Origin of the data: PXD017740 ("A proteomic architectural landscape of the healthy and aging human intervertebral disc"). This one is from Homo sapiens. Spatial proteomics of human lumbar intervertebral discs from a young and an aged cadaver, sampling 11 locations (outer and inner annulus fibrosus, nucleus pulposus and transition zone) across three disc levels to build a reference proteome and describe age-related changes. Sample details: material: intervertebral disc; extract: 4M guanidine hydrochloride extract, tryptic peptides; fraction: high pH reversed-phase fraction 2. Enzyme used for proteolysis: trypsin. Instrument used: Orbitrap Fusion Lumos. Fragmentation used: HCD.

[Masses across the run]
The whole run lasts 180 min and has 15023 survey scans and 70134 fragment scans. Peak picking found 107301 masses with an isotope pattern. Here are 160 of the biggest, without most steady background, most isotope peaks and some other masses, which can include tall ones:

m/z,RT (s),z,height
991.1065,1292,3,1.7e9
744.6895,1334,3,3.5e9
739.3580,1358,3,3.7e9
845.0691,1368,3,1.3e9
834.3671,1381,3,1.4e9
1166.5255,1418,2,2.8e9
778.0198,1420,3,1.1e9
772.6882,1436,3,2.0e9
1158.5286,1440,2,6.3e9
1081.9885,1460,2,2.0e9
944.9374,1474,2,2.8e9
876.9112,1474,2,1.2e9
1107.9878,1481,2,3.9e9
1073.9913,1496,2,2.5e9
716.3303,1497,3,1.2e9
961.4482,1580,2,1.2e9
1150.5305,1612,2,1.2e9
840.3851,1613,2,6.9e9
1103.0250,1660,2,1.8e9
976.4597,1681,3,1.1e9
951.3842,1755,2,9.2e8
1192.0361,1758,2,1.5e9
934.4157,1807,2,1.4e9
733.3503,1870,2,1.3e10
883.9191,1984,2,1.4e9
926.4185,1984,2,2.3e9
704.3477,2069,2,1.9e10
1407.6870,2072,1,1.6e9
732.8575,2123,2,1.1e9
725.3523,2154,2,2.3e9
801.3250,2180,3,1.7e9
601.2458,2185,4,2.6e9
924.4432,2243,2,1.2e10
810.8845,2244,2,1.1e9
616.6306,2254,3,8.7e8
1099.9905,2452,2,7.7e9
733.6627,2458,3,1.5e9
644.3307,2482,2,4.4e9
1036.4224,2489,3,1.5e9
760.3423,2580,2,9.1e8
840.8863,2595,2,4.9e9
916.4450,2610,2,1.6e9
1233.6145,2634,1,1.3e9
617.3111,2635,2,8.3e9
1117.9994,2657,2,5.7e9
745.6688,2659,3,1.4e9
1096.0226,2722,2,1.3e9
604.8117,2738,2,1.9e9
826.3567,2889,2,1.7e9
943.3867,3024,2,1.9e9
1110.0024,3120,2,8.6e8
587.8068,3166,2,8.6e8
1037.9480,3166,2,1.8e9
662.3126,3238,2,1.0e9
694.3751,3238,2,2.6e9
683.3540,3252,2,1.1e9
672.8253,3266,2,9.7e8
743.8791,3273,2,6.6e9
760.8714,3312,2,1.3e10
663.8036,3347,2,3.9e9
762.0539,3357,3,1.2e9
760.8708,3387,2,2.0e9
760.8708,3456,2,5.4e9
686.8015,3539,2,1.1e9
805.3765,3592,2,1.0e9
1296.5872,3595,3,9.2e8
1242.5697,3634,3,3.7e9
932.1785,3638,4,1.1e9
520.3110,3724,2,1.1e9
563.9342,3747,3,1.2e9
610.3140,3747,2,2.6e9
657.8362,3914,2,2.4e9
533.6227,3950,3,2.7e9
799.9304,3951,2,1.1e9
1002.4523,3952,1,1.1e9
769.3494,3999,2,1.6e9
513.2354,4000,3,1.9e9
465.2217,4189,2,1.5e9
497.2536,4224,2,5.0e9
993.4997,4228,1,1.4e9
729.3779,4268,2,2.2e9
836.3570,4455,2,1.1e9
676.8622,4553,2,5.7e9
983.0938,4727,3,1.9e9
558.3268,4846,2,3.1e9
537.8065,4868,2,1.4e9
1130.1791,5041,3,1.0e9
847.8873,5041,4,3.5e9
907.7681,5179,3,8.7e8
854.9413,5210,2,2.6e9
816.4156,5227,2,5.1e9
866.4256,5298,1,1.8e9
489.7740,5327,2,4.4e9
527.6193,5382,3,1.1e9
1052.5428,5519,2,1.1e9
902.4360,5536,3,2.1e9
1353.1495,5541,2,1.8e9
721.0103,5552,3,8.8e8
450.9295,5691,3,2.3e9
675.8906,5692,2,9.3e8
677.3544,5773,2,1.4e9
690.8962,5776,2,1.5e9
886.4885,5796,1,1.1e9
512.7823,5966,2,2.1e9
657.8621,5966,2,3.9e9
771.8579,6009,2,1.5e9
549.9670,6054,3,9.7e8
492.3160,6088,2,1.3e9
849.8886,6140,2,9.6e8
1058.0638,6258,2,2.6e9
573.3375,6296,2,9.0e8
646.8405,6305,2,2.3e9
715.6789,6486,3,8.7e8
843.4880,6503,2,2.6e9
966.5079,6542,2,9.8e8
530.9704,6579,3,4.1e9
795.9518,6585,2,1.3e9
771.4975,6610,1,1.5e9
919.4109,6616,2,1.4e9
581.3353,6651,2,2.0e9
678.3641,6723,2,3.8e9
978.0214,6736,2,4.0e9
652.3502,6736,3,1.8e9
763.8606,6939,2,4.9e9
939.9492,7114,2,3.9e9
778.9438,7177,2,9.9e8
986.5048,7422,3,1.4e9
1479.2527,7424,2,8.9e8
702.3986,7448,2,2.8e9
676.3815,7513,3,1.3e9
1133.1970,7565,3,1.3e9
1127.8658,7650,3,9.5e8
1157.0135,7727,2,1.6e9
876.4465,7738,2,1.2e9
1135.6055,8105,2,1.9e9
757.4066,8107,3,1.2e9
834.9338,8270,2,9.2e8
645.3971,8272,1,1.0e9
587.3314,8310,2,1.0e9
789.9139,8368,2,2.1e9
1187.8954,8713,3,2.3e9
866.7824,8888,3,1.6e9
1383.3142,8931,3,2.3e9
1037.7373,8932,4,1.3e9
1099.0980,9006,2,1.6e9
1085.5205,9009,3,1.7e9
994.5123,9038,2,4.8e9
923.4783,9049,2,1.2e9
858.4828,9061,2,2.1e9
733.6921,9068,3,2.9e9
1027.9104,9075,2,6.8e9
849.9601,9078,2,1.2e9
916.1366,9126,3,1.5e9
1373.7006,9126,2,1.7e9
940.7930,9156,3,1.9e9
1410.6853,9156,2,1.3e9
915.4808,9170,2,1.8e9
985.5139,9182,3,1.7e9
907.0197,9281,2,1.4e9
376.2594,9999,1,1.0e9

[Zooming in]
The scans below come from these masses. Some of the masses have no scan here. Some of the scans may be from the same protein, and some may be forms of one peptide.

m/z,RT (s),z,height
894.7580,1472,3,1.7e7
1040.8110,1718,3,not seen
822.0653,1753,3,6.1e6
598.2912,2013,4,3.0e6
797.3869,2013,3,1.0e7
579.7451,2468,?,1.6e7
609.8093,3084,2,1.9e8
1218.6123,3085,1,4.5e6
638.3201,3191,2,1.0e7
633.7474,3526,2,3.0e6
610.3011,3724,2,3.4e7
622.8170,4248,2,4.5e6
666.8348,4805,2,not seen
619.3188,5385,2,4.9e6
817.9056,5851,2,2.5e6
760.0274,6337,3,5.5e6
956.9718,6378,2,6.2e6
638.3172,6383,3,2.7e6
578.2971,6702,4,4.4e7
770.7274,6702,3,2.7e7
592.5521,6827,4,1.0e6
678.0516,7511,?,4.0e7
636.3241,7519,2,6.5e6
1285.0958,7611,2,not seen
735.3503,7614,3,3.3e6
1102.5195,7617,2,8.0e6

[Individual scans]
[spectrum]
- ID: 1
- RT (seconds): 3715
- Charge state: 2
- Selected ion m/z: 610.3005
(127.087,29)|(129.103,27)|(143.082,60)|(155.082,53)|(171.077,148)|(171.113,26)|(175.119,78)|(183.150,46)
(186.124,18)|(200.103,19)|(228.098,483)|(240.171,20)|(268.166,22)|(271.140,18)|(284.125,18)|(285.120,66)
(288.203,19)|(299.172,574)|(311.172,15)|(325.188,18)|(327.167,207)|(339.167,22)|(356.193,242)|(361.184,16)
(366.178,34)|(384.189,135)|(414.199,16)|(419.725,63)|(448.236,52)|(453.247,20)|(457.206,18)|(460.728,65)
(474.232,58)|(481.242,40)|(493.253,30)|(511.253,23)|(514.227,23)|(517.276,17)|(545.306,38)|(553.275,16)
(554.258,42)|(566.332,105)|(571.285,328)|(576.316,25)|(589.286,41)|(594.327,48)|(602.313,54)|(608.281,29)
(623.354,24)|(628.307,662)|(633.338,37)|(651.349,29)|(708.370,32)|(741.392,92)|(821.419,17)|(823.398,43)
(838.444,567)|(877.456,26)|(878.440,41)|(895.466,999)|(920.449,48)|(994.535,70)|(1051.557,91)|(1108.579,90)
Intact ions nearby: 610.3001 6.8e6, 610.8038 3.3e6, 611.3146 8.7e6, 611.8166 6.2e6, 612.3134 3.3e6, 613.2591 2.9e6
Best match: LGEPN(deam)YGAEIR
Confidence: 85%
Close rivals: other (confidence 15%)
Source protein: Versican core protein (VCAN, P13611)
Matched peaks:
171.113,b(2)+
175.119,y(1)+
288.203,y(2)+
460.728,y(8)++
545.306,y(5)+
708.370,y(6)+
823.398,y(7)+
920.449,y(8)+

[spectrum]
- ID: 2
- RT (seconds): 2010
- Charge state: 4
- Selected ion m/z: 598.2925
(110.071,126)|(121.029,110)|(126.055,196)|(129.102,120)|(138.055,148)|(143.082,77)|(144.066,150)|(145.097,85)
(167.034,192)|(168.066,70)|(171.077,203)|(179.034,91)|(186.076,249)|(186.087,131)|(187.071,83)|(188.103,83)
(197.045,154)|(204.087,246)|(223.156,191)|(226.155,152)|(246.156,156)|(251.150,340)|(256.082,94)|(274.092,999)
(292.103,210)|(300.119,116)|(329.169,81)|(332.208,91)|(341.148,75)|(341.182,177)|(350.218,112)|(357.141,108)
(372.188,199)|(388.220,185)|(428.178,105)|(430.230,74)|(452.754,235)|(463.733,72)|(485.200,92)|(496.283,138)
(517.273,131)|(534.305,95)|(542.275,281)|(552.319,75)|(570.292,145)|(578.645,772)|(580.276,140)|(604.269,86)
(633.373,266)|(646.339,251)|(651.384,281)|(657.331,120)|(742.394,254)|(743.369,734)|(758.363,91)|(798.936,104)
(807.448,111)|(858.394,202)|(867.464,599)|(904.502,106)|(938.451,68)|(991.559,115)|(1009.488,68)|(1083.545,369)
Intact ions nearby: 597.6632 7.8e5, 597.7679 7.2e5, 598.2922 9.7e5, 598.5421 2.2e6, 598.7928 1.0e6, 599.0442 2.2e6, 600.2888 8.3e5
Best match: HLVTTVPKDPEAAEAR plus O-linked sugar of composition HexNAc1Hex1NeuAc1 (+656.228 Da), site not determined
Confidence: 90%
Source protein: Versican core protein (VCAN, P13611)
Matched peaks:
110.071,imm(H)
138.055,oxonium HexNAc fragment
143.082,int AA
144.066,oxonium HexNAc fragment
168.066,oxonium HexNAc-2H2O
186.076,oxonium HexNAc-H2O
188.103,y(3)++
204.087,oxonium HexNAc
223.156,a(2)+
226.155,int PK
246.156,y(2)+
251.150,b(2)+
274.092,oxonium NeuAc-H2O
292.103,oxonium NeuAc
332.208,b(3)-H2O+
341.182,int PKD
350.218,b(3)+
372.188,y(7)++
430.230,b(12)+++
496.283,b(9)++
517.273,y(5)+
534.305,b(5)-H2O+
542.275,y(10)++
552.319,b(5)+
578.645,Y0+++
633.373,b(6)-H2O+
646.339,Y1+++
651.384,b(6)+
742.394,y(14)++
743.369,y(7)+
798.936,y(15)++
858.394,y(8)+
867.464,Y0++
991.559,b(9)+
1083.545,y(10)+

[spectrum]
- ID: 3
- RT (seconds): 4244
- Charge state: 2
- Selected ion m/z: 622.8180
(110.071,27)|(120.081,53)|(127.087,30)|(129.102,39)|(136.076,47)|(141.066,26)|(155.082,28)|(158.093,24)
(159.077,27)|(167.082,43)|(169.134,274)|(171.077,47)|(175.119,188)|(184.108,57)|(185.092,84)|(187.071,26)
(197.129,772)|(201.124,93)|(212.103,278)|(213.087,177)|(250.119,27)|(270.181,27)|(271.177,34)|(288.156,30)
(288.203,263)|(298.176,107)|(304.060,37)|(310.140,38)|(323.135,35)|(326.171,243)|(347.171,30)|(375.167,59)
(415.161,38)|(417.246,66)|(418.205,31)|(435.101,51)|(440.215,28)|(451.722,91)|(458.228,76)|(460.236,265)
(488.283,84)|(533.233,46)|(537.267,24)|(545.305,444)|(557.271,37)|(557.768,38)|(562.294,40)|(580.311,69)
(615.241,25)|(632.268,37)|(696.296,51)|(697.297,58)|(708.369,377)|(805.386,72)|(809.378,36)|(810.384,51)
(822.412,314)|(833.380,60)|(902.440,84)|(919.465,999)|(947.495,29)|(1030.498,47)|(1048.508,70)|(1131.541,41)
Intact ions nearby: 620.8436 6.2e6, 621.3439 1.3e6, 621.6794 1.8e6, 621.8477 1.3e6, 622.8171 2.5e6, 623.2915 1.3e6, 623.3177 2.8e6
Compared with scan 1, the neutral mass is about 25.03 Da heavier. Shared peaks include that scan's y(1)+, y(2)+, y(5)+ and y(6)+.
Best match: (+26)-LGEPNYGAEIR
Confidence: 80%
Close rivals: other (confidence 20%)
Source protein: Versican core protein (VCAN, P13611), if the peptide is right
Matched peaks:
136.076,imm(Y)
158.093,y(1)-NH3+
159.077,int GE-CO
169.134,a(2)+
175.119,y(1)+
184.108,int PN-CO
187.071,int GE
197.129,b(2)+
212.103,int PN
271.177,y(2)-NH3+
288.203,y(2)+
298.176,a(3)+
326.171,b(3)+
375.167,int PNY
417.246,y(3)+
451.722,y(8)-NH3++
460.236,y(8)++
488.283,y(4)+
537.267,b(5)+
545.305,y(5)+
632.268,int PNYGAE
708.369,y(6)+
805.386,y(7)-NH3+
810.384,b(8)-H2O+
822.412,y(7)+
902.440,y(8)-NH3+
919.465,y(8)+
1030.498,y(9)-H2O+
1048.508,y(9)+

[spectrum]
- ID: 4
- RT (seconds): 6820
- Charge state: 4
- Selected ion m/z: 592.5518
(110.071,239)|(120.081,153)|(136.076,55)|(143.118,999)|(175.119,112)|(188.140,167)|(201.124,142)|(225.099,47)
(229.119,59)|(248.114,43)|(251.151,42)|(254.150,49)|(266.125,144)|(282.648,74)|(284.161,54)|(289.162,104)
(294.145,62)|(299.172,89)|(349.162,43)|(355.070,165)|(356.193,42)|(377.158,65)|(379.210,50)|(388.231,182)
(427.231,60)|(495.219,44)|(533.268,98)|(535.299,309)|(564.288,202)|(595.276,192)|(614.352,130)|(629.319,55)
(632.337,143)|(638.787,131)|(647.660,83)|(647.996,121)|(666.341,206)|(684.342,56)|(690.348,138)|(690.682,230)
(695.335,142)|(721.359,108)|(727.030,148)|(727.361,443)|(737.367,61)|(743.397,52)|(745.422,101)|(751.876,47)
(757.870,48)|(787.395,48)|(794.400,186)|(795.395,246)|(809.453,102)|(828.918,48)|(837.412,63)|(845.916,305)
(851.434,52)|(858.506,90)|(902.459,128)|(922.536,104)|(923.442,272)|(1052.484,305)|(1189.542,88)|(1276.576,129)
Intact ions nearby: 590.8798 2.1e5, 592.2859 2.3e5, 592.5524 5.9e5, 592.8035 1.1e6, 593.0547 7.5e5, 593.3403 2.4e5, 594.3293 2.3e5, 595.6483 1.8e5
Best match: (cam)-LQGAHLTSILSHEEQMFVNR
Confidence: 70%
Close rivals: other (confidence 30%)
Source protein: Versican core protein (VCAN, P13611), if the peptide is right
Matched peaks:
110.071,imm(H)
120.081,imm(F)
143.118,a(1)+
175.119,y(1)+
201.124,int SI
225.099,int SH
251.151,int HL
266.125,int GAH
282.648,b(5)++
289.162,y(2)+
299.172,b(2)+
356.193,b(3)+
379.210,int GAHL
388.231,y(3)+
427.231,b(4)+
535.299,y(4)+
564.288,b(5)+
595.276,y(9)++
638.787,y(10)++
647.660,y(16)+++
647.996,y(16)+++ iso1
666.341,y(5)+
690.348,y(18)+++
690.682,y(18)+++ iso1
695.335,y(11)++
751.876,y(12)++
794.400,y(6)+
795.395,y(13)++
845.916,y(14)++
851.434,b(15)++
902.459,y(15)++
923.442,y(7)+
1052.484,y(8)+
1189.542,y(9)+
1276.576,y(10)+

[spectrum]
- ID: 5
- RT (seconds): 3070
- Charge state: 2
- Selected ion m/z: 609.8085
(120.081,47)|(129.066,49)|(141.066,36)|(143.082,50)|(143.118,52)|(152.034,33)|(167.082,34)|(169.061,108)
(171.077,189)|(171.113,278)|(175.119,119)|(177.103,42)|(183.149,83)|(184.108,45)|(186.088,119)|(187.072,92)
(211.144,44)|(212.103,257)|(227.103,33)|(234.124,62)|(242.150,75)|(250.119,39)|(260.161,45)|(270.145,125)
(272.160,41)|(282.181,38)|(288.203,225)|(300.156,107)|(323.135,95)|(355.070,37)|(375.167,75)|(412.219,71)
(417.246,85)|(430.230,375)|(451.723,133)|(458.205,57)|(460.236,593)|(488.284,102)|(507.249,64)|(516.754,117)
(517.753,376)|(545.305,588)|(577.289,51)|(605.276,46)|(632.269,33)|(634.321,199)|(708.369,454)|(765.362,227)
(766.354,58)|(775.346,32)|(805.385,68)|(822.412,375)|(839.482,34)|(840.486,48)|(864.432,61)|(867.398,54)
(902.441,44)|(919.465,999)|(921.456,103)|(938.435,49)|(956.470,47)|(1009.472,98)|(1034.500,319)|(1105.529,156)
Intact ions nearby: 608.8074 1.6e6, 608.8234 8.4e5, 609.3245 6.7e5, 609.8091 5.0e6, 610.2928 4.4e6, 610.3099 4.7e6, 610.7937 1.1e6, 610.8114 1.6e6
Compared with scan 1, the neutral mass is about 0.98 Da lighter. Shared peaks include that scan's b(2)+, y(1)+, y(2)+, y(5)+ and y(6)+. Moved by the same mass, divided by the ion's charge: scan 1's y(7)+ to 822.412, y(8)+ to 919.465, y(8)++ to 460.236.
Best match: LGEPNYGAEIR
Confidence: 99%
Source protein: Versican core protein (VCAN, P13611)
Matched peaks:
129.066,int GA
143.118,a(2)+
169.061,int GE-H2O
171.113,b(2)+
175.119,y(1)+
184.108,int PN-CO
187.072,int GE
212.103,int PN
227.103,int EP
272.160,a(3)+
288.203,y(2)+
300.156,b(3)+
375.167,int PNY
417.246,y(3)+
451.723,y(8)-NH3++
460.236,y(8)++
488.284,y(4)+
545.305,y(5)+
632.269,int PNYGAE
708.369,y(6)+
805.385,y(7)-NH3+
822.412,y(7)+
902.441,y(8)-NH3+
919.465,y(8)+
1105.529,y(10)+

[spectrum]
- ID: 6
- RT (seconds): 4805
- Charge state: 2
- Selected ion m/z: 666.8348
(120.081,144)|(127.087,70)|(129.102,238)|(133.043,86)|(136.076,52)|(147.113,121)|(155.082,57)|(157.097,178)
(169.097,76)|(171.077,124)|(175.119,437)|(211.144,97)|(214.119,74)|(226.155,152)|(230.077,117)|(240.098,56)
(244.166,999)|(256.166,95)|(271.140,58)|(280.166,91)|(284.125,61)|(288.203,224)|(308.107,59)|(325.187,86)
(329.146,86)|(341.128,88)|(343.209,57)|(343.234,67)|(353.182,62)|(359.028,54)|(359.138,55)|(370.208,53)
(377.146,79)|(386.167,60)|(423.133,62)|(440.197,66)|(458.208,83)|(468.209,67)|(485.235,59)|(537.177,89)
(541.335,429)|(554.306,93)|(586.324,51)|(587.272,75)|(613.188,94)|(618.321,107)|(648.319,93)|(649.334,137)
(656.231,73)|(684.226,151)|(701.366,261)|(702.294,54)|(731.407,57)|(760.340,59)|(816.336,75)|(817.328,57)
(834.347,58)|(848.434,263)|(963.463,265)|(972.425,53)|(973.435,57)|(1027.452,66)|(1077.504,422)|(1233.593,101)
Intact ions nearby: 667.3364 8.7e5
Best match: VGVNDFC(cam)PTVPK
Confidence: 99%
Source protein: Asporin (ASPN, Q9BXN1)
Matched peaks:
120.081,imm(F)
129.102,a(2)+
133.043,imm(C(cam))
147.113,y(1)+
157.097,b(2)+
214.119,int VN
226.155,y(2)-H2O+
230.077,int ND
244.166,y(2)+
256.166,b(3)+
271.140,int GVN
308.107,int FC(cam)
329.146,int VND
341.128,int C(cam)PT-H2O
343.234,y(3)+
353.182,b(4)-NH3+
359.138,int C(cam)PT
370.208,b(4)+
377.146,int NDF
386.167,int GVND
423.133,int DFC(cam)
458.208,int C(cam)PTV
468.209,b(5)-NH3+
485.235,b(5)+
537.177,int NDFC(cam)
541.335,y(5)+
701.366,y(6)+
848.434,y(7)+
963.463,y(8)+
972.425,b(9)-H2O+
973.435,b(9)-H2O+ iso1
1077.504,y(9)+
1233.593,y(11)+

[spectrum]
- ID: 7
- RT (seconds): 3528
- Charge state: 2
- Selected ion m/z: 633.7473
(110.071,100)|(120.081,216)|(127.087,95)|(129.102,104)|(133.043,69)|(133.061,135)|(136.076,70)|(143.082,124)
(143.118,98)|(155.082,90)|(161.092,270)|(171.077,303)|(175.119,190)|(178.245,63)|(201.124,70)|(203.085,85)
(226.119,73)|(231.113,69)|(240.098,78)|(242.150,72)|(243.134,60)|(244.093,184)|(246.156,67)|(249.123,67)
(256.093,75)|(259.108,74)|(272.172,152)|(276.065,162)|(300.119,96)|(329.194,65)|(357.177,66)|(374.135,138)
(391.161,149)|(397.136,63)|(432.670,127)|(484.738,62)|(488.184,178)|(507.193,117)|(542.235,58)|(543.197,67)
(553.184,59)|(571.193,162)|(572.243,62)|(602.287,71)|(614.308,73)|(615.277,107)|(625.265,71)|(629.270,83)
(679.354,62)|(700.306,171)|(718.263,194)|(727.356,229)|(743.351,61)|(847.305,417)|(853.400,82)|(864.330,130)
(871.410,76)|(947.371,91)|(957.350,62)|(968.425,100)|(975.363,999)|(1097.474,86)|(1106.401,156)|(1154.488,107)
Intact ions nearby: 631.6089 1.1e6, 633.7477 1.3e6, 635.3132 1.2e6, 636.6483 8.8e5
Best match: DC(cam)ASHFEQMAA
Confidence: 99%
Source protein: Sulfhydryl oxidase 1 (QSOX1, O00391)
Matched peaks:
110.071,imm(H)
120.081,imm(F)
133.043,imm(C(cam))
143.082,y(2)-H2O+
161.092,y(2)+
276.065,b(2)+
488.184,b(8)++
542.235,int HFEQ
543.197,a(5)+
553.184,b(5)-H2O+
571.193,b(5)+
718.263,b(6)+
847.305,b(7)+
947.371,a(8)+
957.350,b(8)-H2O+
975.363,b(8)+
1106.401,b(9)+

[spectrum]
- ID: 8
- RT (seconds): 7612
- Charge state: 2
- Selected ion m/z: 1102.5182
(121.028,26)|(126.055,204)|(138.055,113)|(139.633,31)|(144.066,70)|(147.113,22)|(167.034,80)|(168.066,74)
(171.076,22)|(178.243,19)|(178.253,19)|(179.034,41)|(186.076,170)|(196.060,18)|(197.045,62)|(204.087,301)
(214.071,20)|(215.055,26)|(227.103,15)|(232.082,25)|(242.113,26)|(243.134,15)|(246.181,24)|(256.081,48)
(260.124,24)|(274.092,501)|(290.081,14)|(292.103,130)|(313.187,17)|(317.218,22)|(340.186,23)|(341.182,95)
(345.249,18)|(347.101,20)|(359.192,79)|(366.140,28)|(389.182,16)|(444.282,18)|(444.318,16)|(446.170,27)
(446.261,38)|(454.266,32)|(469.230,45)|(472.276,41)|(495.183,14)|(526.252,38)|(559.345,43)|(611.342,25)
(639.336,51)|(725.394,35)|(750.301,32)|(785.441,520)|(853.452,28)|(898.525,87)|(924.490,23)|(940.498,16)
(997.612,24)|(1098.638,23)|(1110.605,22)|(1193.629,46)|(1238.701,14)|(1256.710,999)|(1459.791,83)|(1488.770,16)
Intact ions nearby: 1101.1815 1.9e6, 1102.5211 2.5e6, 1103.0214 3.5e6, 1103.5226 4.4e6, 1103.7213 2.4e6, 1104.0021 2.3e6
Best match: SATVIPEIEGIK with O-linked sugar of composition HexNAc1Hex1NeuAc2 (+947.323 Da) (unlocalised)
Confidence: 90%
Source protein: Versican core protein (VCAN, P13611)
Matched peaks:
138.055,oxonium HexNAc fragment
144.066,oxonium HexNAc fragment
147.113,y(1)+
168.066,oxonium HexNAc-2H2O
186.076,oxonium HexNAc-H2O
204.087,oxonium HexNAc
227.103,int PE
242.113,b(3)-H2O+
243.134,int EI
260.124,b(3)+
274.092,oxonium NeuAc-H2O
292.103,oxonium NeuAc
317.218,y(3)+
340.186,int IPE
341.182,b(4)-H2O+
359.192,b(4)+
366.140,oxonium HexHexNAc
444.282,a(5)+
446.261,y(4)+
454.266,b(5)-H2O+
469.230,int PEIE
472.276,b(5)+
526.252,int PEIEG
559.345,y(5)+
639.336,int PEIEGI
785.441,y(7)+
898.525,y(8)+
940.498,b(9)+
1098.638,y(10)+
1110.605,b(11)+
1256.710,Y0+
1459.791,Y1+

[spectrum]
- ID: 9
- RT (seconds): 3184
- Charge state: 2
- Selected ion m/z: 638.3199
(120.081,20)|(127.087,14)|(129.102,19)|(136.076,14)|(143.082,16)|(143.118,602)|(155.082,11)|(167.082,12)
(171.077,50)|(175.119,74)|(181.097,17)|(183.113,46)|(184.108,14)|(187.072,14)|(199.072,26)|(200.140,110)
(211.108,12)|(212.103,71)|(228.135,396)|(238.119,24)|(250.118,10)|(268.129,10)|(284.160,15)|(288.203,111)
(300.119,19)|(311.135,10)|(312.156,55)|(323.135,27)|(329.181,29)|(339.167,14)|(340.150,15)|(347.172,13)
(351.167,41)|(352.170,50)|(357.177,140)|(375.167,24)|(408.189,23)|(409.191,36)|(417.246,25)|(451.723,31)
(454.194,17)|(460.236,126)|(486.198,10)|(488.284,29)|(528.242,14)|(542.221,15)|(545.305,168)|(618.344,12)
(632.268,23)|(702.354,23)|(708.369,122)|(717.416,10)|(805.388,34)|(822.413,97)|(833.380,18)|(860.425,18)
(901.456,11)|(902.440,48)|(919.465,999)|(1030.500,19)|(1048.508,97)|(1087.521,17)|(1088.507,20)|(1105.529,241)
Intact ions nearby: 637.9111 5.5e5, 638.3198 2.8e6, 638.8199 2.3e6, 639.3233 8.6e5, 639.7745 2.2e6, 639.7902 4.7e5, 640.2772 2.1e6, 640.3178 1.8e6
Compared with scan 5, the neutral mass is about 57.02 Da heavier. Recurring here: that scan's y(3)+, y(4)+, y(5)+, y(6)+, y(7)+, y(8)+, y(8)++ and y(10)+. Shifted by that mass: that scan's b(2)+ to 228.135, b(3)+ to 357.177.
Best match: (cam)-LGEPNYGAEIR
Confidence: 70%
Close rivals: other (confidence 30%)
Source protein: Versican core protein (VCAN, P13611), if the peptide is right
Matched peaks:
136.076,imm(Y)
143.118,a(1)+
175.119,y(1)+
184.108,int PN-CO
187.072,int GE
200.140,a(2)+
212.103,int PN
228.135,b(2)+
288.203,y(2)+
329.181,a(3)+
339.167,b(3)-H2O+
357.177,b(3)+
375.167,int PNY
417.246,y(3)+
451.723,y(8)-NH3++
460.236,y(8)++
488.284,y(4)+
545.305,y(5)+
632.268,int PNYGAE
708.369,y(6)+
805.388,y(7)-NH3+
822.413,y(7)+
901.456,y(8)-H2O+
902.440,y(8)-NH3+
919.465,y(8)+
1030.500,y(9)-H2O+
1048.508,y(9)+
1087.521,y(10)-H2O+
1088.507,y(10)-NH3+
1105.529,y(10)+

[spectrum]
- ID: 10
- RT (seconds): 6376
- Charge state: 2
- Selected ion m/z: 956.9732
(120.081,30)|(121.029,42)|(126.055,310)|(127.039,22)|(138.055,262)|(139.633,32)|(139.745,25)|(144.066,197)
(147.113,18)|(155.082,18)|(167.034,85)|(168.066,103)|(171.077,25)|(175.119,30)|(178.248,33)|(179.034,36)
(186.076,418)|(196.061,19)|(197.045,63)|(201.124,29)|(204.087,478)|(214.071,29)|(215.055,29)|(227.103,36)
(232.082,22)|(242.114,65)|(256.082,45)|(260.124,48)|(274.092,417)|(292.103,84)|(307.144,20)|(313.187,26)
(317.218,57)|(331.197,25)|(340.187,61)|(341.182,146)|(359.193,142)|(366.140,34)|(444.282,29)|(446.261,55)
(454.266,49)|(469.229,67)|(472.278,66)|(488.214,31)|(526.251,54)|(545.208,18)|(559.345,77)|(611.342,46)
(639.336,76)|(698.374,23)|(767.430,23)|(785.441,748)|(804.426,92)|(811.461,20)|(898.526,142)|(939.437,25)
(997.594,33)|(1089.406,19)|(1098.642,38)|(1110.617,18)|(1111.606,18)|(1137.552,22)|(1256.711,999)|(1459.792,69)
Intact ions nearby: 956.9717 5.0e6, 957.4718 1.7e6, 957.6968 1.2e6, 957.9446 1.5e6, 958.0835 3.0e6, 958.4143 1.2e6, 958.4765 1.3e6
Best match: SATVIPEIEGIK with O-linked sugar of composition HexNAc1Hex1NeuAc1 (+656.228 Da) (unlocalised)
Confidence: 90%
Source protein: Versican core protein (VCAN, P13611)
Matched peaks:
138.055,oxonium HexNAc fragment
144.066,oxonium HexNAc fragment
147.113,y(1)+
168.066,oxonium HexNAc-2H2O
186.076,oxonium HexNAc-H2O
201.124,int TV
204.087,oxonium HexNAc
227.103,int PE
242.114,b(3)-H2O+
260.124,b(3)+
274.092,oxonium NeuAc-H2O
292.103,oxonium NeuAc
317.218,y(3)+
331.197,a(4)+
340.187,int IPE
341.182,b(4)-H2O+
359.193,b(4)+
366.140,oxonium HexHexNAc
444.282,a(5)+
446.261,y(4)+
454.266,b(5)-H2O+
469.229,int PEIE
472.278,b(5)+
526.251,int PEIEG
559.345,y(5)+
639.336,int PEIEGI
698.374,b(7)+
767.430,y(7)-H2O+
785.441,y(7)+
811.461,b(8)+
898.526,y(8)+
997.594,y(9)+
1098.642,y(10)+
1256.711,Y0+
1459.792,Y1+

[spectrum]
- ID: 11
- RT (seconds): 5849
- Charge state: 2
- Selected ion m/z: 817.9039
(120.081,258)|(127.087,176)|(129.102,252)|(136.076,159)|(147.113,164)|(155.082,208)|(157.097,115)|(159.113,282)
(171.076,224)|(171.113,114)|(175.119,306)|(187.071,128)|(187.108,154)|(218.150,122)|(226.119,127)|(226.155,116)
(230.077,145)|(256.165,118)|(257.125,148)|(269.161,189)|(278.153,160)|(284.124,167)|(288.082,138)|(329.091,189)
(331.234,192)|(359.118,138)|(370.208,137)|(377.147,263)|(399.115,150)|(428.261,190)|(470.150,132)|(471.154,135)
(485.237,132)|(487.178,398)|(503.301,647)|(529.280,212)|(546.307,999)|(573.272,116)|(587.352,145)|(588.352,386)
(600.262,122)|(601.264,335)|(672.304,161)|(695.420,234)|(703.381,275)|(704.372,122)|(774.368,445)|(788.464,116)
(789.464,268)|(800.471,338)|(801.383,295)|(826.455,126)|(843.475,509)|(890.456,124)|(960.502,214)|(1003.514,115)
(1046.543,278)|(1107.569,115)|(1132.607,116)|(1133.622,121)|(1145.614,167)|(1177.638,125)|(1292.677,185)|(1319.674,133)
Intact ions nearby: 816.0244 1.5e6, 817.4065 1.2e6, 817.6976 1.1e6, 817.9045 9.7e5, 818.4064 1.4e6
Relative to scan 6, this peptide measures about 302.14 Da heavier. The peaks in common include that scan's b(2)+, b(3)+, b(4)+, b(5)+ and y(1)+. Shifted by that mass: that scan's y(2)+ to 546.307 (y(4)+ here), y(5)+ to 843.475 (y(7)+ here), y(6)+ to 1003.514 (y(8)+ here).
Best match: VGVNDFC(cam)PTVPK(carb)MK
Confidence: 90%
Source protein: Asporin (ASPN, Q9BXN1)
Matched peaks:
120.081,imm(F)
129.102,a(2)+
147.113,y(1)+
157.097,b(2)+
256.165,b(3)+
278.153,y(2)+
370.208,b(4)+
377.147,int NDF
485.237,b(5)+
529.280,y(4)-NH3+
546.307,y(4)+
826.455,y(7)-NH3+
843.475,y(7)+
1003.514,y(8)+

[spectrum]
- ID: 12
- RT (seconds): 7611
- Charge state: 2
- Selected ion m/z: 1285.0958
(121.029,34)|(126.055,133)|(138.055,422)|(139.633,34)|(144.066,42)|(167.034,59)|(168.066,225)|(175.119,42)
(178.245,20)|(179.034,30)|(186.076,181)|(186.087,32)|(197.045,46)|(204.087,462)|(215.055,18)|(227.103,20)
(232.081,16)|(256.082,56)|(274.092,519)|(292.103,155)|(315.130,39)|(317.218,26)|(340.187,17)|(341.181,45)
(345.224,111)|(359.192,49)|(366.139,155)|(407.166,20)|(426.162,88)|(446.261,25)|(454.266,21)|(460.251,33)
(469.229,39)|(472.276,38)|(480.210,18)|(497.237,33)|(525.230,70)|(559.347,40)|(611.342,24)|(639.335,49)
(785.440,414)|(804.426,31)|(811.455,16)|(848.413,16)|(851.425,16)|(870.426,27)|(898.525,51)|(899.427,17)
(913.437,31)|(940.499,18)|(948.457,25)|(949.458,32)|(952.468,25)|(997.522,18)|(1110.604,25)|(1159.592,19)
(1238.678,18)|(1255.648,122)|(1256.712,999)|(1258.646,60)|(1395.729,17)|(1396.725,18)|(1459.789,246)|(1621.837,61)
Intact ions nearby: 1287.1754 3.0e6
Best match: SATVIPEIEGIK with O-linked sugar of composition HexNAc2Hex2NeuAc2 (+1312.455 Da); the site is not settled
Confidence: 90%
Source protein: Versican core protein (VCAN, P13611)
Matched peaks:
138.055,oxonium HexNAc fragment
144.066,oxonium HexNAc fragment
168.066,oxonium HexNAc-2H2O
186.076,oxonium HexNAc-H2O
204.087,oxonium HexNAc
227.103,int PE
274.092,oxonium NeuAc-H2O
292.103,oxonium NeuAc
317.218,y(3)+
340.187,int IPE
341.181,b(4)-H2O+
359.192,b(4)+
366.139,oxonium HexHexNAc
446.261,y(4)+
454.266,b(5)-H2O+
469.229,int PEIE
472.276,b(5)+
559.347,y(5)+
639.335,int PEIEGI
785.440,y(7)+
811.455,b(8)+
898.525,y(8)+
940.499,b(9)+
997.522,b(10)+
1110.604,b(11)+
1256.712,Y0+
1459.789,Y1+

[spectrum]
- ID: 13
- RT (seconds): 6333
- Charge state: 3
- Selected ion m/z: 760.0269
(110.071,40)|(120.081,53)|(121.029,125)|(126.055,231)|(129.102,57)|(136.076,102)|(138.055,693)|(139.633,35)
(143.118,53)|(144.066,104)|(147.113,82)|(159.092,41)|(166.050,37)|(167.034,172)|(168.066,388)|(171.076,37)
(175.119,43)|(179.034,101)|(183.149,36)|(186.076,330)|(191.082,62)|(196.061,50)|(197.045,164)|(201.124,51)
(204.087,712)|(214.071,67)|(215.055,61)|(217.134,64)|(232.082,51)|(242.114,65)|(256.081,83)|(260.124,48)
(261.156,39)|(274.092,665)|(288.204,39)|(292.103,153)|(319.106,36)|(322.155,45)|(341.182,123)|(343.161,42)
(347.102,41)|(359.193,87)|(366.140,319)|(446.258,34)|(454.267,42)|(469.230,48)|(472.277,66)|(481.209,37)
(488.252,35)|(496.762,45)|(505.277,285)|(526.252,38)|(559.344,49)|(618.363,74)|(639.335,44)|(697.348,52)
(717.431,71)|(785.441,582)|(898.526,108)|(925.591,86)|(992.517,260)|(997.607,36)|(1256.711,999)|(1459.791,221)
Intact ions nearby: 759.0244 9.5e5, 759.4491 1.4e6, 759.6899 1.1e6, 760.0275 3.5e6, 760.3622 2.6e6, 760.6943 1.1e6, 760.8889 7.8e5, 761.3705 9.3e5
Best match: SATVIPEIEGIK plus O-linked sugar of composition HexNAc2Hex2NeuAc1 (+1021.360 Da), site not determined
Confidence: 90%
Source protein: Versican core protein (VCAN, P13611)
Matched peaks:
129.102,y(1)-H2O+
138.055,oxonium HexNAc fragment
144.066,oxonium HexNAc fragment
147.113,y(1)+
168.066,oxonium HexNAc-2H2O
186.076,oxonium HexNAc-H2O
201.124,int TV
204.087,oxonium HexNAc
242.114,b(3)-H2O+
260.124,b(3)+
274.092,oxonium NeuAc-H2O
292.103,oxonium NeuAc
341.182,b(4)-H2O+
359.193,b(4)+
366.140,oxonium HexHexNAc
446.258,y(4)+
454.267,b(5)-H2O+
469.230,int PEIE
472.277,b(5)+
526.252,int PEIEG
559.344,y(5)+
639.335,int PEIEGI
785.441,y(7)+
898.526,y(8)+
1256.711,Y0+
1459.791,Y1+

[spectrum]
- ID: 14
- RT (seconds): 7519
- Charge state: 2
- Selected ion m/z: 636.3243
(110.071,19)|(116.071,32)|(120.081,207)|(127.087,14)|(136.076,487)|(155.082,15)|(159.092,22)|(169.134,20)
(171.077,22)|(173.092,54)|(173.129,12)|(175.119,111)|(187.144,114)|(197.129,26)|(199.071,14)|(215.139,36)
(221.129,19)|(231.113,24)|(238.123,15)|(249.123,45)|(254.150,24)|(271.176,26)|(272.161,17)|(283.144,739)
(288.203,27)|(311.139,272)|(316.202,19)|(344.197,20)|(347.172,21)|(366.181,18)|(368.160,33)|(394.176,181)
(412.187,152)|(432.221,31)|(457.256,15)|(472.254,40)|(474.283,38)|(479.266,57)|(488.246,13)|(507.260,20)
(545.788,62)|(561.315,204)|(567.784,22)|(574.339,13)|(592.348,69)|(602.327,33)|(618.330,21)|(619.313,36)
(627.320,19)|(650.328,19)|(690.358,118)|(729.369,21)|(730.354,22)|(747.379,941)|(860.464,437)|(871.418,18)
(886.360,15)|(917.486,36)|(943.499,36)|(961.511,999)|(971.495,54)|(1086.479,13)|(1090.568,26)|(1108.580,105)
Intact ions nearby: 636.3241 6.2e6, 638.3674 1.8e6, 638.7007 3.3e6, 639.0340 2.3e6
Best match: YFTLGESWLR
Confidence: 99%
Source protein: Prostate-associated microseminoprotein (MSMP, Q1L6U9)
Matched peaks:
120.081,imm(F)
136.076,imm(Y)
159.092,imm(W)
175.119,y(1)+
187.144,int TL-CO
197.129,int TL-H2O
215.139,int TL
221.129,int FT-CO
231.113,int FT-H2O
249.123,int FT
254.150,int TLG-H2O
271.176,y(2)-NH3+
272.161,int TLG
283.144,a(2)+
288.203,y(2)+
311.139,b(2)+
394.176,b(3)-H2O+
412.187,b(3)+
457.256,y(3)-NH3+
472.254,y(8)-H2O++
474.283,y(3)+
507.260,b(4)-H2O+
545.788,y(9)-H2O++
561.315,y(4)+
627.320,parent-H2O++
690.358,y(5)+
729.369,y(6)-H2O+
730.354,y(6)-NH3+
747.379,y(6)+
860.464,y(7)+
943.499,y(8)-H2O+
961.511,y(8)+
1090.568,y(9)-H2O+
1108.580,y(9)+

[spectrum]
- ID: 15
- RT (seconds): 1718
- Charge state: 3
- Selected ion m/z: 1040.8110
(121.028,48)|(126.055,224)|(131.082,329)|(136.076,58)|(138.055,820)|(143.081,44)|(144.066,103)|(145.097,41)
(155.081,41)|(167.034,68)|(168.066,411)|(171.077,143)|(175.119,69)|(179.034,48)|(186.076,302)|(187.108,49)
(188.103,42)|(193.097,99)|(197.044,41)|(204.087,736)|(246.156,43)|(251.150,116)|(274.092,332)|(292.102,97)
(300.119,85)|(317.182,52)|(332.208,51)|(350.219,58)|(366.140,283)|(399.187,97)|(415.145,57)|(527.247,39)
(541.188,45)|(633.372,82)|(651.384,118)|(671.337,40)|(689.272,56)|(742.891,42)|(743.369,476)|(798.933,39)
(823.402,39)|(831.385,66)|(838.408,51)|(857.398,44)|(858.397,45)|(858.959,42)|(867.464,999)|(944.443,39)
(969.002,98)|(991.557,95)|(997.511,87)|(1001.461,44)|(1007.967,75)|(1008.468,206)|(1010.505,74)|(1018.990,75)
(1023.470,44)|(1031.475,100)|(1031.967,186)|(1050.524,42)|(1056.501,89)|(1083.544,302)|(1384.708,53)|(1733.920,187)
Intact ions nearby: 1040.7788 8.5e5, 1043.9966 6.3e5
Best match: HLVTTVPKDPEAAEAR + O-linked sugar of composition HexNAc3Hex3NeuAc1 (+1386.492 Da) (site open)
Confidence: 90%
Source protein: Versican core protein (VCAN, P13611)
Matched peaks:
138.055,oxonium HexNAc fragment
143.081,int AA
144.066,oxonium HexNAc fragment
168.066,oxonium HexNAc-2H2O
175.119,y(1)+
186.076,oxonium HexNAc-H2O
188.103,y(3)++
204.087,oxonium HexNAc
246.156,y(2)+
251.150,b(2)+
274.092,oxonium NeuAc-H2O
292.102,oxonium NeuAc
332.208,b(3)-H2O+
350.219,b(3)+
366.140,oxonium HexHexNAc
633.372,b(6)-H2O+
651.384,b(6)+
743.369,y(7)+
798.933,y(15)++
858.397,y(8)+
867.464,Y0++
969.002,Y1++
991.557,b(9)+
1083.544,y(10)+
1384.708,y(13)+
1733.920,Y0+

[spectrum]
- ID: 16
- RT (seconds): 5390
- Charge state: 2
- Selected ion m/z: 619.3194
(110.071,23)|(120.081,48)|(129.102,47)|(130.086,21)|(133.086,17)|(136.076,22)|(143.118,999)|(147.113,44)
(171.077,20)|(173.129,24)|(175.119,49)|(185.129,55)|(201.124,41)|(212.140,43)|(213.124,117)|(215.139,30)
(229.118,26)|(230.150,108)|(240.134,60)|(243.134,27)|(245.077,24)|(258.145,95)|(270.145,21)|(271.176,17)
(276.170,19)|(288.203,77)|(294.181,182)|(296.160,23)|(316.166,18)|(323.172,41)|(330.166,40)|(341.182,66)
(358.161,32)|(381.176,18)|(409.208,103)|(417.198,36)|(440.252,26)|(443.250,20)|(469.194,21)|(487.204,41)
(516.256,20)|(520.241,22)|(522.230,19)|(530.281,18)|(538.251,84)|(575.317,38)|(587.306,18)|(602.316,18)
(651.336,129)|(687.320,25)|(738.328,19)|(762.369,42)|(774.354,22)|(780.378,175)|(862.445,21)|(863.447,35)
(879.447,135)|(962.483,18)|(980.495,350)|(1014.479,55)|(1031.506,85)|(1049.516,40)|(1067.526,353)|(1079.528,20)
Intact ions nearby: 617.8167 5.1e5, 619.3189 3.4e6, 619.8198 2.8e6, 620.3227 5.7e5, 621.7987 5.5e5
Best match: (cam)-ISTVELEDFK
Confidence: 80%
Close rivals: other (confidence 20%)
Source protein: Asporin (ASPN, Q9BXN1), if the peptide is right
Matched peaks:
120.081,imm(F)
129.102,y(1)-H2O+
130.086,y(1)-NH3+
143.118,a(1)+
147.113,y(1)+
173.129,int TV-CO
201.124,int TV
215.139,int EL-CO
229.118,int VE
230.150,a(2)+
240.134,b(2)-H2O+
243.134,int EL
245.077,int ED
258.145,b(2)+
276.170,y(2)-H2O+
294.181,y(2)+
330.166,int TVE
341.182,b(3)-H2O+
358.161,int LED
409.208,y(3)+
417.198,int STVE
440.252,b(4)-H2O+
443.250,int TVEL
487.204,int ELED
520.241,y(4)-H2O+
538.251,y(4)+
587.306,b(5)+
651.336,y(5)+
762.369,y(6)-H2O+
780.378,y(6)+
879.447,y(7)+
962.483,y(8)-H2O+
980.495,y(8)+
1049.516,y(9)-H2O+
1067.526,y(9)+

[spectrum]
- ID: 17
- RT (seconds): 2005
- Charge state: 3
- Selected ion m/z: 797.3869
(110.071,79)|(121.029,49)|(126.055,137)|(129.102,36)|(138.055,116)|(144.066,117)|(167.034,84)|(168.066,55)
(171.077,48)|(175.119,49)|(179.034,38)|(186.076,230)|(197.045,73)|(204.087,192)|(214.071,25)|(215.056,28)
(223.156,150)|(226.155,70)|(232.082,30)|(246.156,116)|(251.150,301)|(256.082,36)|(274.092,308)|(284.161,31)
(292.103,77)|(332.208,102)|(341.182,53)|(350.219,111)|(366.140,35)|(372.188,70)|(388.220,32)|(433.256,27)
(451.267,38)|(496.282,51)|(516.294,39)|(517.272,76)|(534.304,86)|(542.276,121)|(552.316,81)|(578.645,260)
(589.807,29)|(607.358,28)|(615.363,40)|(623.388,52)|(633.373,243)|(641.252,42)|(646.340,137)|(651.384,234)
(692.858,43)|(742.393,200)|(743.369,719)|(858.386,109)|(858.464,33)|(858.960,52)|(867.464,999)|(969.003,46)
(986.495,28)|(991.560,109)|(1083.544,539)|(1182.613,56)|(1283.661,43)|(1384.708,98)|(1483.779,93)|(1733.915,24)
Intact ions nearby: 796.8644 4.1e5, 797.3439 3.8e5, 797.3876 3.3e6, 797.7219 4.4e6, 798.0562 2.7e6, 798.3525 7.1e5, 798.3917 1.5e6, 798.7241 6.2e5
Best match: HLVTTVPKDPEAAEAR and O-linked sugar of composition HexNAc1Hex1NeuAc1 (+656.228 Da), position not fixed by the fragments
Confidence: 90%
Source protein: Versican core protein (VCAN, P13611)
Matched peaks:
110.071,imm(H)
138.055,oxonium HexNAc fragment
144.066,oxonium HexNAc fragment
168.066,oxonium HexNAc-2H2O
175.119,y(1)+
186.076,oxonium HexNAc-H2O
204.087,oxonium HexNAc
223.156,a(2)+
226.155,int PK
246.156,y(2)+
251.150,b(2)+
274.092,oxonium NeuAc-H2O
292.103,oxonium NeuAc
332.208,b(3)-H2O+
341.182,int PKD
350.219,b(3)+
366.140,oxonium HexHexNAc
372.188,y(7)++
433.256,b(4)-H2O+
451.267,b(4)+
496.282,b(9)++
517.272,y(5)+
534.304,b(5)-H2O+
542.276,y(10)++
552.316,b(5)+
578.645,Y0+++
623.388,a(6)+
633.373,b(6)-H2O+
646.340,Y1+++
651.384,b(6)+
692.858,y(13)++
742.393,y(14)++
743.369,y(7)+
867.464,Y0++
969.003,Y1++
986.495,y(9)+
991.560,b(9)+
1083.544,y(10)+
1182.613,y(11)+
1283.661,y(12)+
1384.708,y(13)+
1483.779,y(14)+
1733.915,Y0+

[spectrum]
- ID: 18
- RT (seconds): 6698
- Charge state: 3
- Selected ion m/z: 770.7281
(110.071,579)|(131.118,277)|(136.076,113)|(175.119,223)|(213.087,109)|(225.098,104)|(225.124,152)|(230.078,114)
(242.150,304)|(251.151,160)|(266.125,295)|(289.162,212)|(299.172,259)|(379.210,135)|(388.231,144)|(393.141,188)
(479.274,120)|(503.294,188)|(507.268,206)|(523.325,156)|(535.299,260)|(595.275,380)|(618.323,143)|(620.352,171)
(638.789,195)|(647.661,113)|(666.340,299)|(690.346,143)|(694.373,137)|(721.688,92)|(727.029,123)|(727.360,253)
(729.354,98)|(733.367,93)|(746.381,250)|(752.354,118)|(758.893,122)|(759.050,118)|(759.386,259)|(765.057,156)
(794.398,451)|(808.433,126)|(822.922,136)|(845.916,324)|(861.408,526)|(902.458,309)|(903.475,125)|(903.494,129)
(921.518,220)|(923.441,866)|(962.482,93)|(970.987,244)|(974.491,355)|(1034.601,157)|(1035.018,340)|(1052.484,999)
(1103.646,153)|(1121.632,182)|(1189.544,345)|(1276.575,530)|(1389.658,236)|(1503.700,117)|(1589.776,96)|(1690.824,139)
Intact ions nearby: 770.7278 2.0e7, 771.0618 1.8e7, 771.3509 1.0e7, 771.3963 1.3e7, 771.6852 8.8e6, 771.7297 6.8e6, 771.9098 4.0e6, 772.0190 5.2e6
Best match: LQGAHLTSILSHEEQMFVNR
Confidence: 99%
Source protein: Versican core protein (VCAN, P13611)
Matched peaks:
110.071,imm(H)
175.119,y(1)+
225.098,int SH
225.124,b(2)-NH3+
242.150,b(2)+
251.151,int HL
266.125,int GAH
289.162,y(2)+
299.172,b(3)+
379.210,int GAHL
388.231,y(3)+
479.274,a(5)+
507.268,b(5)+
535.299,y(4)+
595.275,y(9)++
620.352,b(6)+
638.789,y(10)++
666.340,y(5)+
690.346,y(18)+++
694.373,b(13)++
758.893,b(14)++
765.057,parent-NH3+++
794.398,y(6)+
808.433,b(8)+
822.922,b(15)++
845.916,y(14)++
902.458,y(15)++
921.518,b(9)+
923.441,y(7)+
962.482,y(16)-NH3++
970.987,y(16)++
1034.601,b(10)+
1035.018,y(18)++
1052.484,y(8)+
1121.632,b(11)+
1189.544,y(9)+
1276.575,y(10)+
1389.658,y(11)+
1589.776,y(13)+
1690.824,y(14)+
Another precursor seems to contribute: NDYATMLPDSTEIDQDTINR (3+), giving b(2)+ 230.078, b(3)+ 393.141, y(4)+ 503.294, y(5)+ 618.323, y(6)+ 746.381, y(7)+ 861.408, y(8)+ 974.491, y(13)+ 1503.700

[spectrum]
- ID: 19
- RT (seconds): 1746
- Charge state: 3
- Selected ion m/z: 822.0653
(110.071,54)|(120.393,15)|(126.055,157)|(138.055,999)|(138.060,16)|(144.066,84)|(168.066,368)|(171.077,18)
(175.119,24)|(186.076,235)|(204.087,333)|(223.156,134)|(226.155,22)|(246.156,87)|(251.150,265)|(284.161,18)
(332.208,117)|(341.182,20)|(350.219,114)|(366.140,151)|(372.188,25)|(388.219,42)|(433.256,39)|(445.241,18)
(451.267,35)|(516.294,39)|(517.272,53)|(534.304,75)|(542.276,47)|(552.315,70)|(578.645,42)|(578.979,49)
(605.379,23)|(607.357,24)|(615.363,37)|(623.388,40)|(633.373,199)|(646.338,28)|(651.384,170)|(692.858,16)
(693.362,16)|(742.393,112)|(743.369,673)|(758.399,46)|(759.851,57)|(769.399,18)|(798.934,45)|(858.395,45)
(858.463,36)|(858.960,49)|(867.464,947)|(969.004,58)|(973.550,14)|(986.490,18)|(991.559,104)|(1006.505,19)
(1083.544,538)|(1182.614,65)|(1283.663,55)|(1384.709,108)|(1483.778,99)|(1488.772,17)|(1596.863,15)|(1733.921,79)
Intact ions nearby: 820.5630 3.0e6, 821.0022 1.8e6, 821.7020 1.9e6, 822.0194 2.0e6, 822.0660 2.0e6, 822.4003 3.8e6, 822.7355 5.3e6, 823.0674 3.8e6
Best match: HLVTTVPKDPEAAEAR with O-linked sugar of composition HexNAc2Hex2 (+730.264 Da) (unlocalised)
Confidence: 90%
Source protein: Versican core protein (VCAN, P13611)
Matched peaks:
110.071,imm(H)
138.055,oxonium HexNAc fragment
144.066,oxonium HexNAc fragment
168.066,oxonium HexNAc-2H2O
175.119,y(1)+
186.076,oxonium HexNAc-H2O
204.087,oxonium HexNAc
223.156,a(2)+
226.155,int PK
246.156,y(2)+
251.150,b(2)+
332.208,b(3)-H2O+
341.182,int PKD
350.219,b(3)+
366.140,oxonium HexHexNAc
372.188,y(7)++
433.256,b(4)-H2O+
451.267,b(4)+
517.272,y(5)+
534.304,b(5)-H2O+
542.276,y(10)++
552.315,b(5)+
578.645,Y0+++
578.979,Y0+++ iso1
623.388,a(6)+
633.373,b(6)-H2O+
646.338,Y1+++
651.384,b(6)+
692.858,y(13)++
693.362,y(13)++ iso1
742.393,y(14)++
743.369,y(7)+
798.934,y(15)++
858.395,y(8)+
867.464,Y0++
969.004,Y1++
973.550,b(9)-H2O+
986.490,y(9)+
991.559,b(9)+
1083.544,y(10)+
1182.614,y(11)+
1283.663,y(12)+
1384.709,y(13)+
1483.778,y(14)+
1488.772,b(14)+
1596.863,y(15)+
1733.921,Y0+

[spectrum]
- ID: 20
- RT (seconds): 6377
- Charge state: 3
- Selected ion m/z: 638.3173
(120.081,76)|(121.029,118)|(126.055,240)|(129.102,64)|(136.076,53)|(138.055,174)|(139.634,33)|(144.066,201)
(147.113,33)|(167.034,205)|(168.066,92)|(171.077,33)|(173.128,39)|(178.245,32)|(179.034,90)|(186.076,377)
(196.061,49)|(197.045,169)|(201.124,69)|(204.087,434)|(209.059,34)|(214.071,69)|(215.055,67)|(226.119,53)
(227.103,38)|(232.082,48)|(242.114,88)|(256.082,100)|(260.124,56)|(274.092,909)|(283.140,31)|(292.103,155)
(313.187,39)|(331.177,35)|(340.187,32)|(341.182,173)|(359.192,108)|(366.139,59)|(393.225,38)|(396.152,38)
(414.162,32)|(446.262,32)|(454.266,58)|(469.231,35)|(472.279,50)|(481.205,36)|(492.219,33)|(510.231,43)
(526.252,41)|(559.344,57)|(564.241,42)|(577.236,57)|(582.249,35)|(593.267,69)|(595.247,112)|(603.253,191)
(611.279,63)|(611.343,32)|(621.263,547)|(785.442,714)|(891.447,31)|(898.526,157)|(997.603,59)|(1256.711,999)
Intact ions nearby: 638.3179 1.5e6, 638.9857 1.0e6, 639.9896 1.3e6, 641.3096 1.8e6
Best match: SATVIPEIEGIK with O-linked sugar of composition HexNAc1Hex1NeuAc1 (+656.228 Da) (unlocalised)
Confidence: 90%
Source protein: Versican core protein (VCAN, P13611)
Matched peaks:
129.102,y(1)-H2O+
138.055,oxonium HexNAc fragment
144.066,oxonium HexNAc fragment
147.113,y(1)+
168.066,oxonium HexNAc-2H2O
173.128,int TV-CO
186.076,oxonium HexNAc-H2O
201.124,int TV
204.087,oxonium HexNAc
227.103,int PE
242.114,b(3)-H2O+
260.124,b(3)+
274.092,oxonium NeuAc-H2O
292.103,oxonium NeuAc
340.187,int IPE
341.182,b(4)-H2O+
359.192,b(4)+
366.139,oxonium HexHexNAc
393.225,y(7)++
446.262,y(4)+
454.266,b(5)-H2O+
469.231,int PEIE
472.279,b(5)+
526.252,int PEIEG
559.344,y(5)+
785.442,y(7)+
898.526,y(8)+
997.603,y(9)+
1256.711,Y0+

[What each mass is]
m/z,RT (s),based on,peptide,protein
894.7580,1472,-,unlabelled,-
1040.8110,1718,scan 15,HLVTTVPKDPEAAEAR + O-linked sugar of composition HexNAc3Hex3NeuAc1 (+1386.492 Da) (site open),VCAN
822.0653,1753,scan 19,HLVTTVPKDPEAAEAR with O-linked sugar of composition HexNAc2Hex2 (+730.264 Da) (unlocalised),VCAN
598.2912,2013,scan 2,"HLVTTVPKDPEAAEAR plus O-linked sugar of composition HexNAc1Hex1NeuAc1 (+656.228 Da), site not determined",VCAN
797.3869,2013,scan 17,"HLVTTVPKDPEAAEAR, carrying O-linked sugar of composition HexNAc1Hex1NeuAc1 (+656.228 Da) at an undetermined site",VCAN
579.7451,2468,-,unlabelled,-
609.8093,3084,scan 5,LGEPNYGAEIR,VCAN
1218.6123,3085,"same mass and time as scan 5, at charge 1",LGEPNYGAEIR,VCAN
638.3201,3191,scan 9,(cam)-LGEPNYGAEIR (uncertain),"VCAN, if the peptide is right"
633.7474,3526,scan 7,DC(cam)ASHFEQMAA,QSOX1
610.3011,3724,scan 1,LGEPN(deam)YGAEIR,VCAN
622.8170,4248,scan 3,(+26)-LGEPNYGAEIR (uncertain),"VCAN, if the peptide is right"
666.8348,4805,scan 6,VGVNDFC(cam)PTVPK,ASPN
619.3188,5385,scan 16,(cam)-ISTVELEDFK (uncertain),"ASPN, if the peptide is right"
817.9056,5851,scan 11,VGVNDFC(cam)PTVPK(carb)MK,ASPN
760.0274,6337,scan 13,"SATVIPEIEGIK and O-linked sugar of composition HexNAc2Hex2NeuAc1 (+1021.360 Da), position not fixed by the fragments",VCAN
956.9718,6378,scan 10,SATVIPEIEGIK + O-linked sugar of composition HexNAc1Hex1NeuAc1 (+656.228 Da) (site open),VCAN
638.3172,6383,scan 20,"SATVIPEIEGIK plus O-linked sugar of composition HexNAc1Hex1NeuAc1 (+656.228 Da), site not determined",VCAN
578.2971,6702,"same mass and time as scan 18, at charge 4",LQGAHLTSILSHEEQMFVNR,VCAN
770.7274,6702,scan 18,LQGAHLTSILSHEEQMFVNR,VCAN
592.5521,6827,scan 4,(cam)-LQGAHLTSILSHEEQMFVNR (uncertain),"VCAN, if the peptide is right"
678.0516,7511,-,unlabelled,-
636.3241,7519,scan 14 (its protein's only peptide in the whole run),YFTLGESWLR,MSMP (rests on one peptide)
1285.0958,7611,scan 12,"SATVIPEIEGIK, carrying O-linked sugar of composition HexNAc2Hex2NeuAc2 (+1312.455 Da) at an undetermined site",VCAN
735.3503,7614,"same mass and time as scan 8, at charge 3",SATVIPEIEGIK with O-linked sugar of composition HexNAc1Hex1NeuAc2 (+947.323 Da); the site is not settled,VCAN
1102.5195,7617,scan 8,SATVIPEIEGIK with O-linked sugar of composition HexNAc1Hex1NeuAc2 (+947.323 Da); the site is not settled,VCAN

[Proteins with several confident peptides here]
- Scans 1, 2, 5, 8, 10, 12, 13, 15, 17, 18, 19 and 20: 4 peptides of Versican core protein (VCAN, P13611). These scans cover residues 1415-1430, 1912-1922, 2699-2710 and 3199-3218 of its 3396 residues. Scans 3, 4 and 9 may belong here too.
- Scans 6 and 11: 2 peptides of Asporin (ASPN, Q9BXN1). These scans cover residues 327-340 of its 380 residues. Scan 16 may belong here too.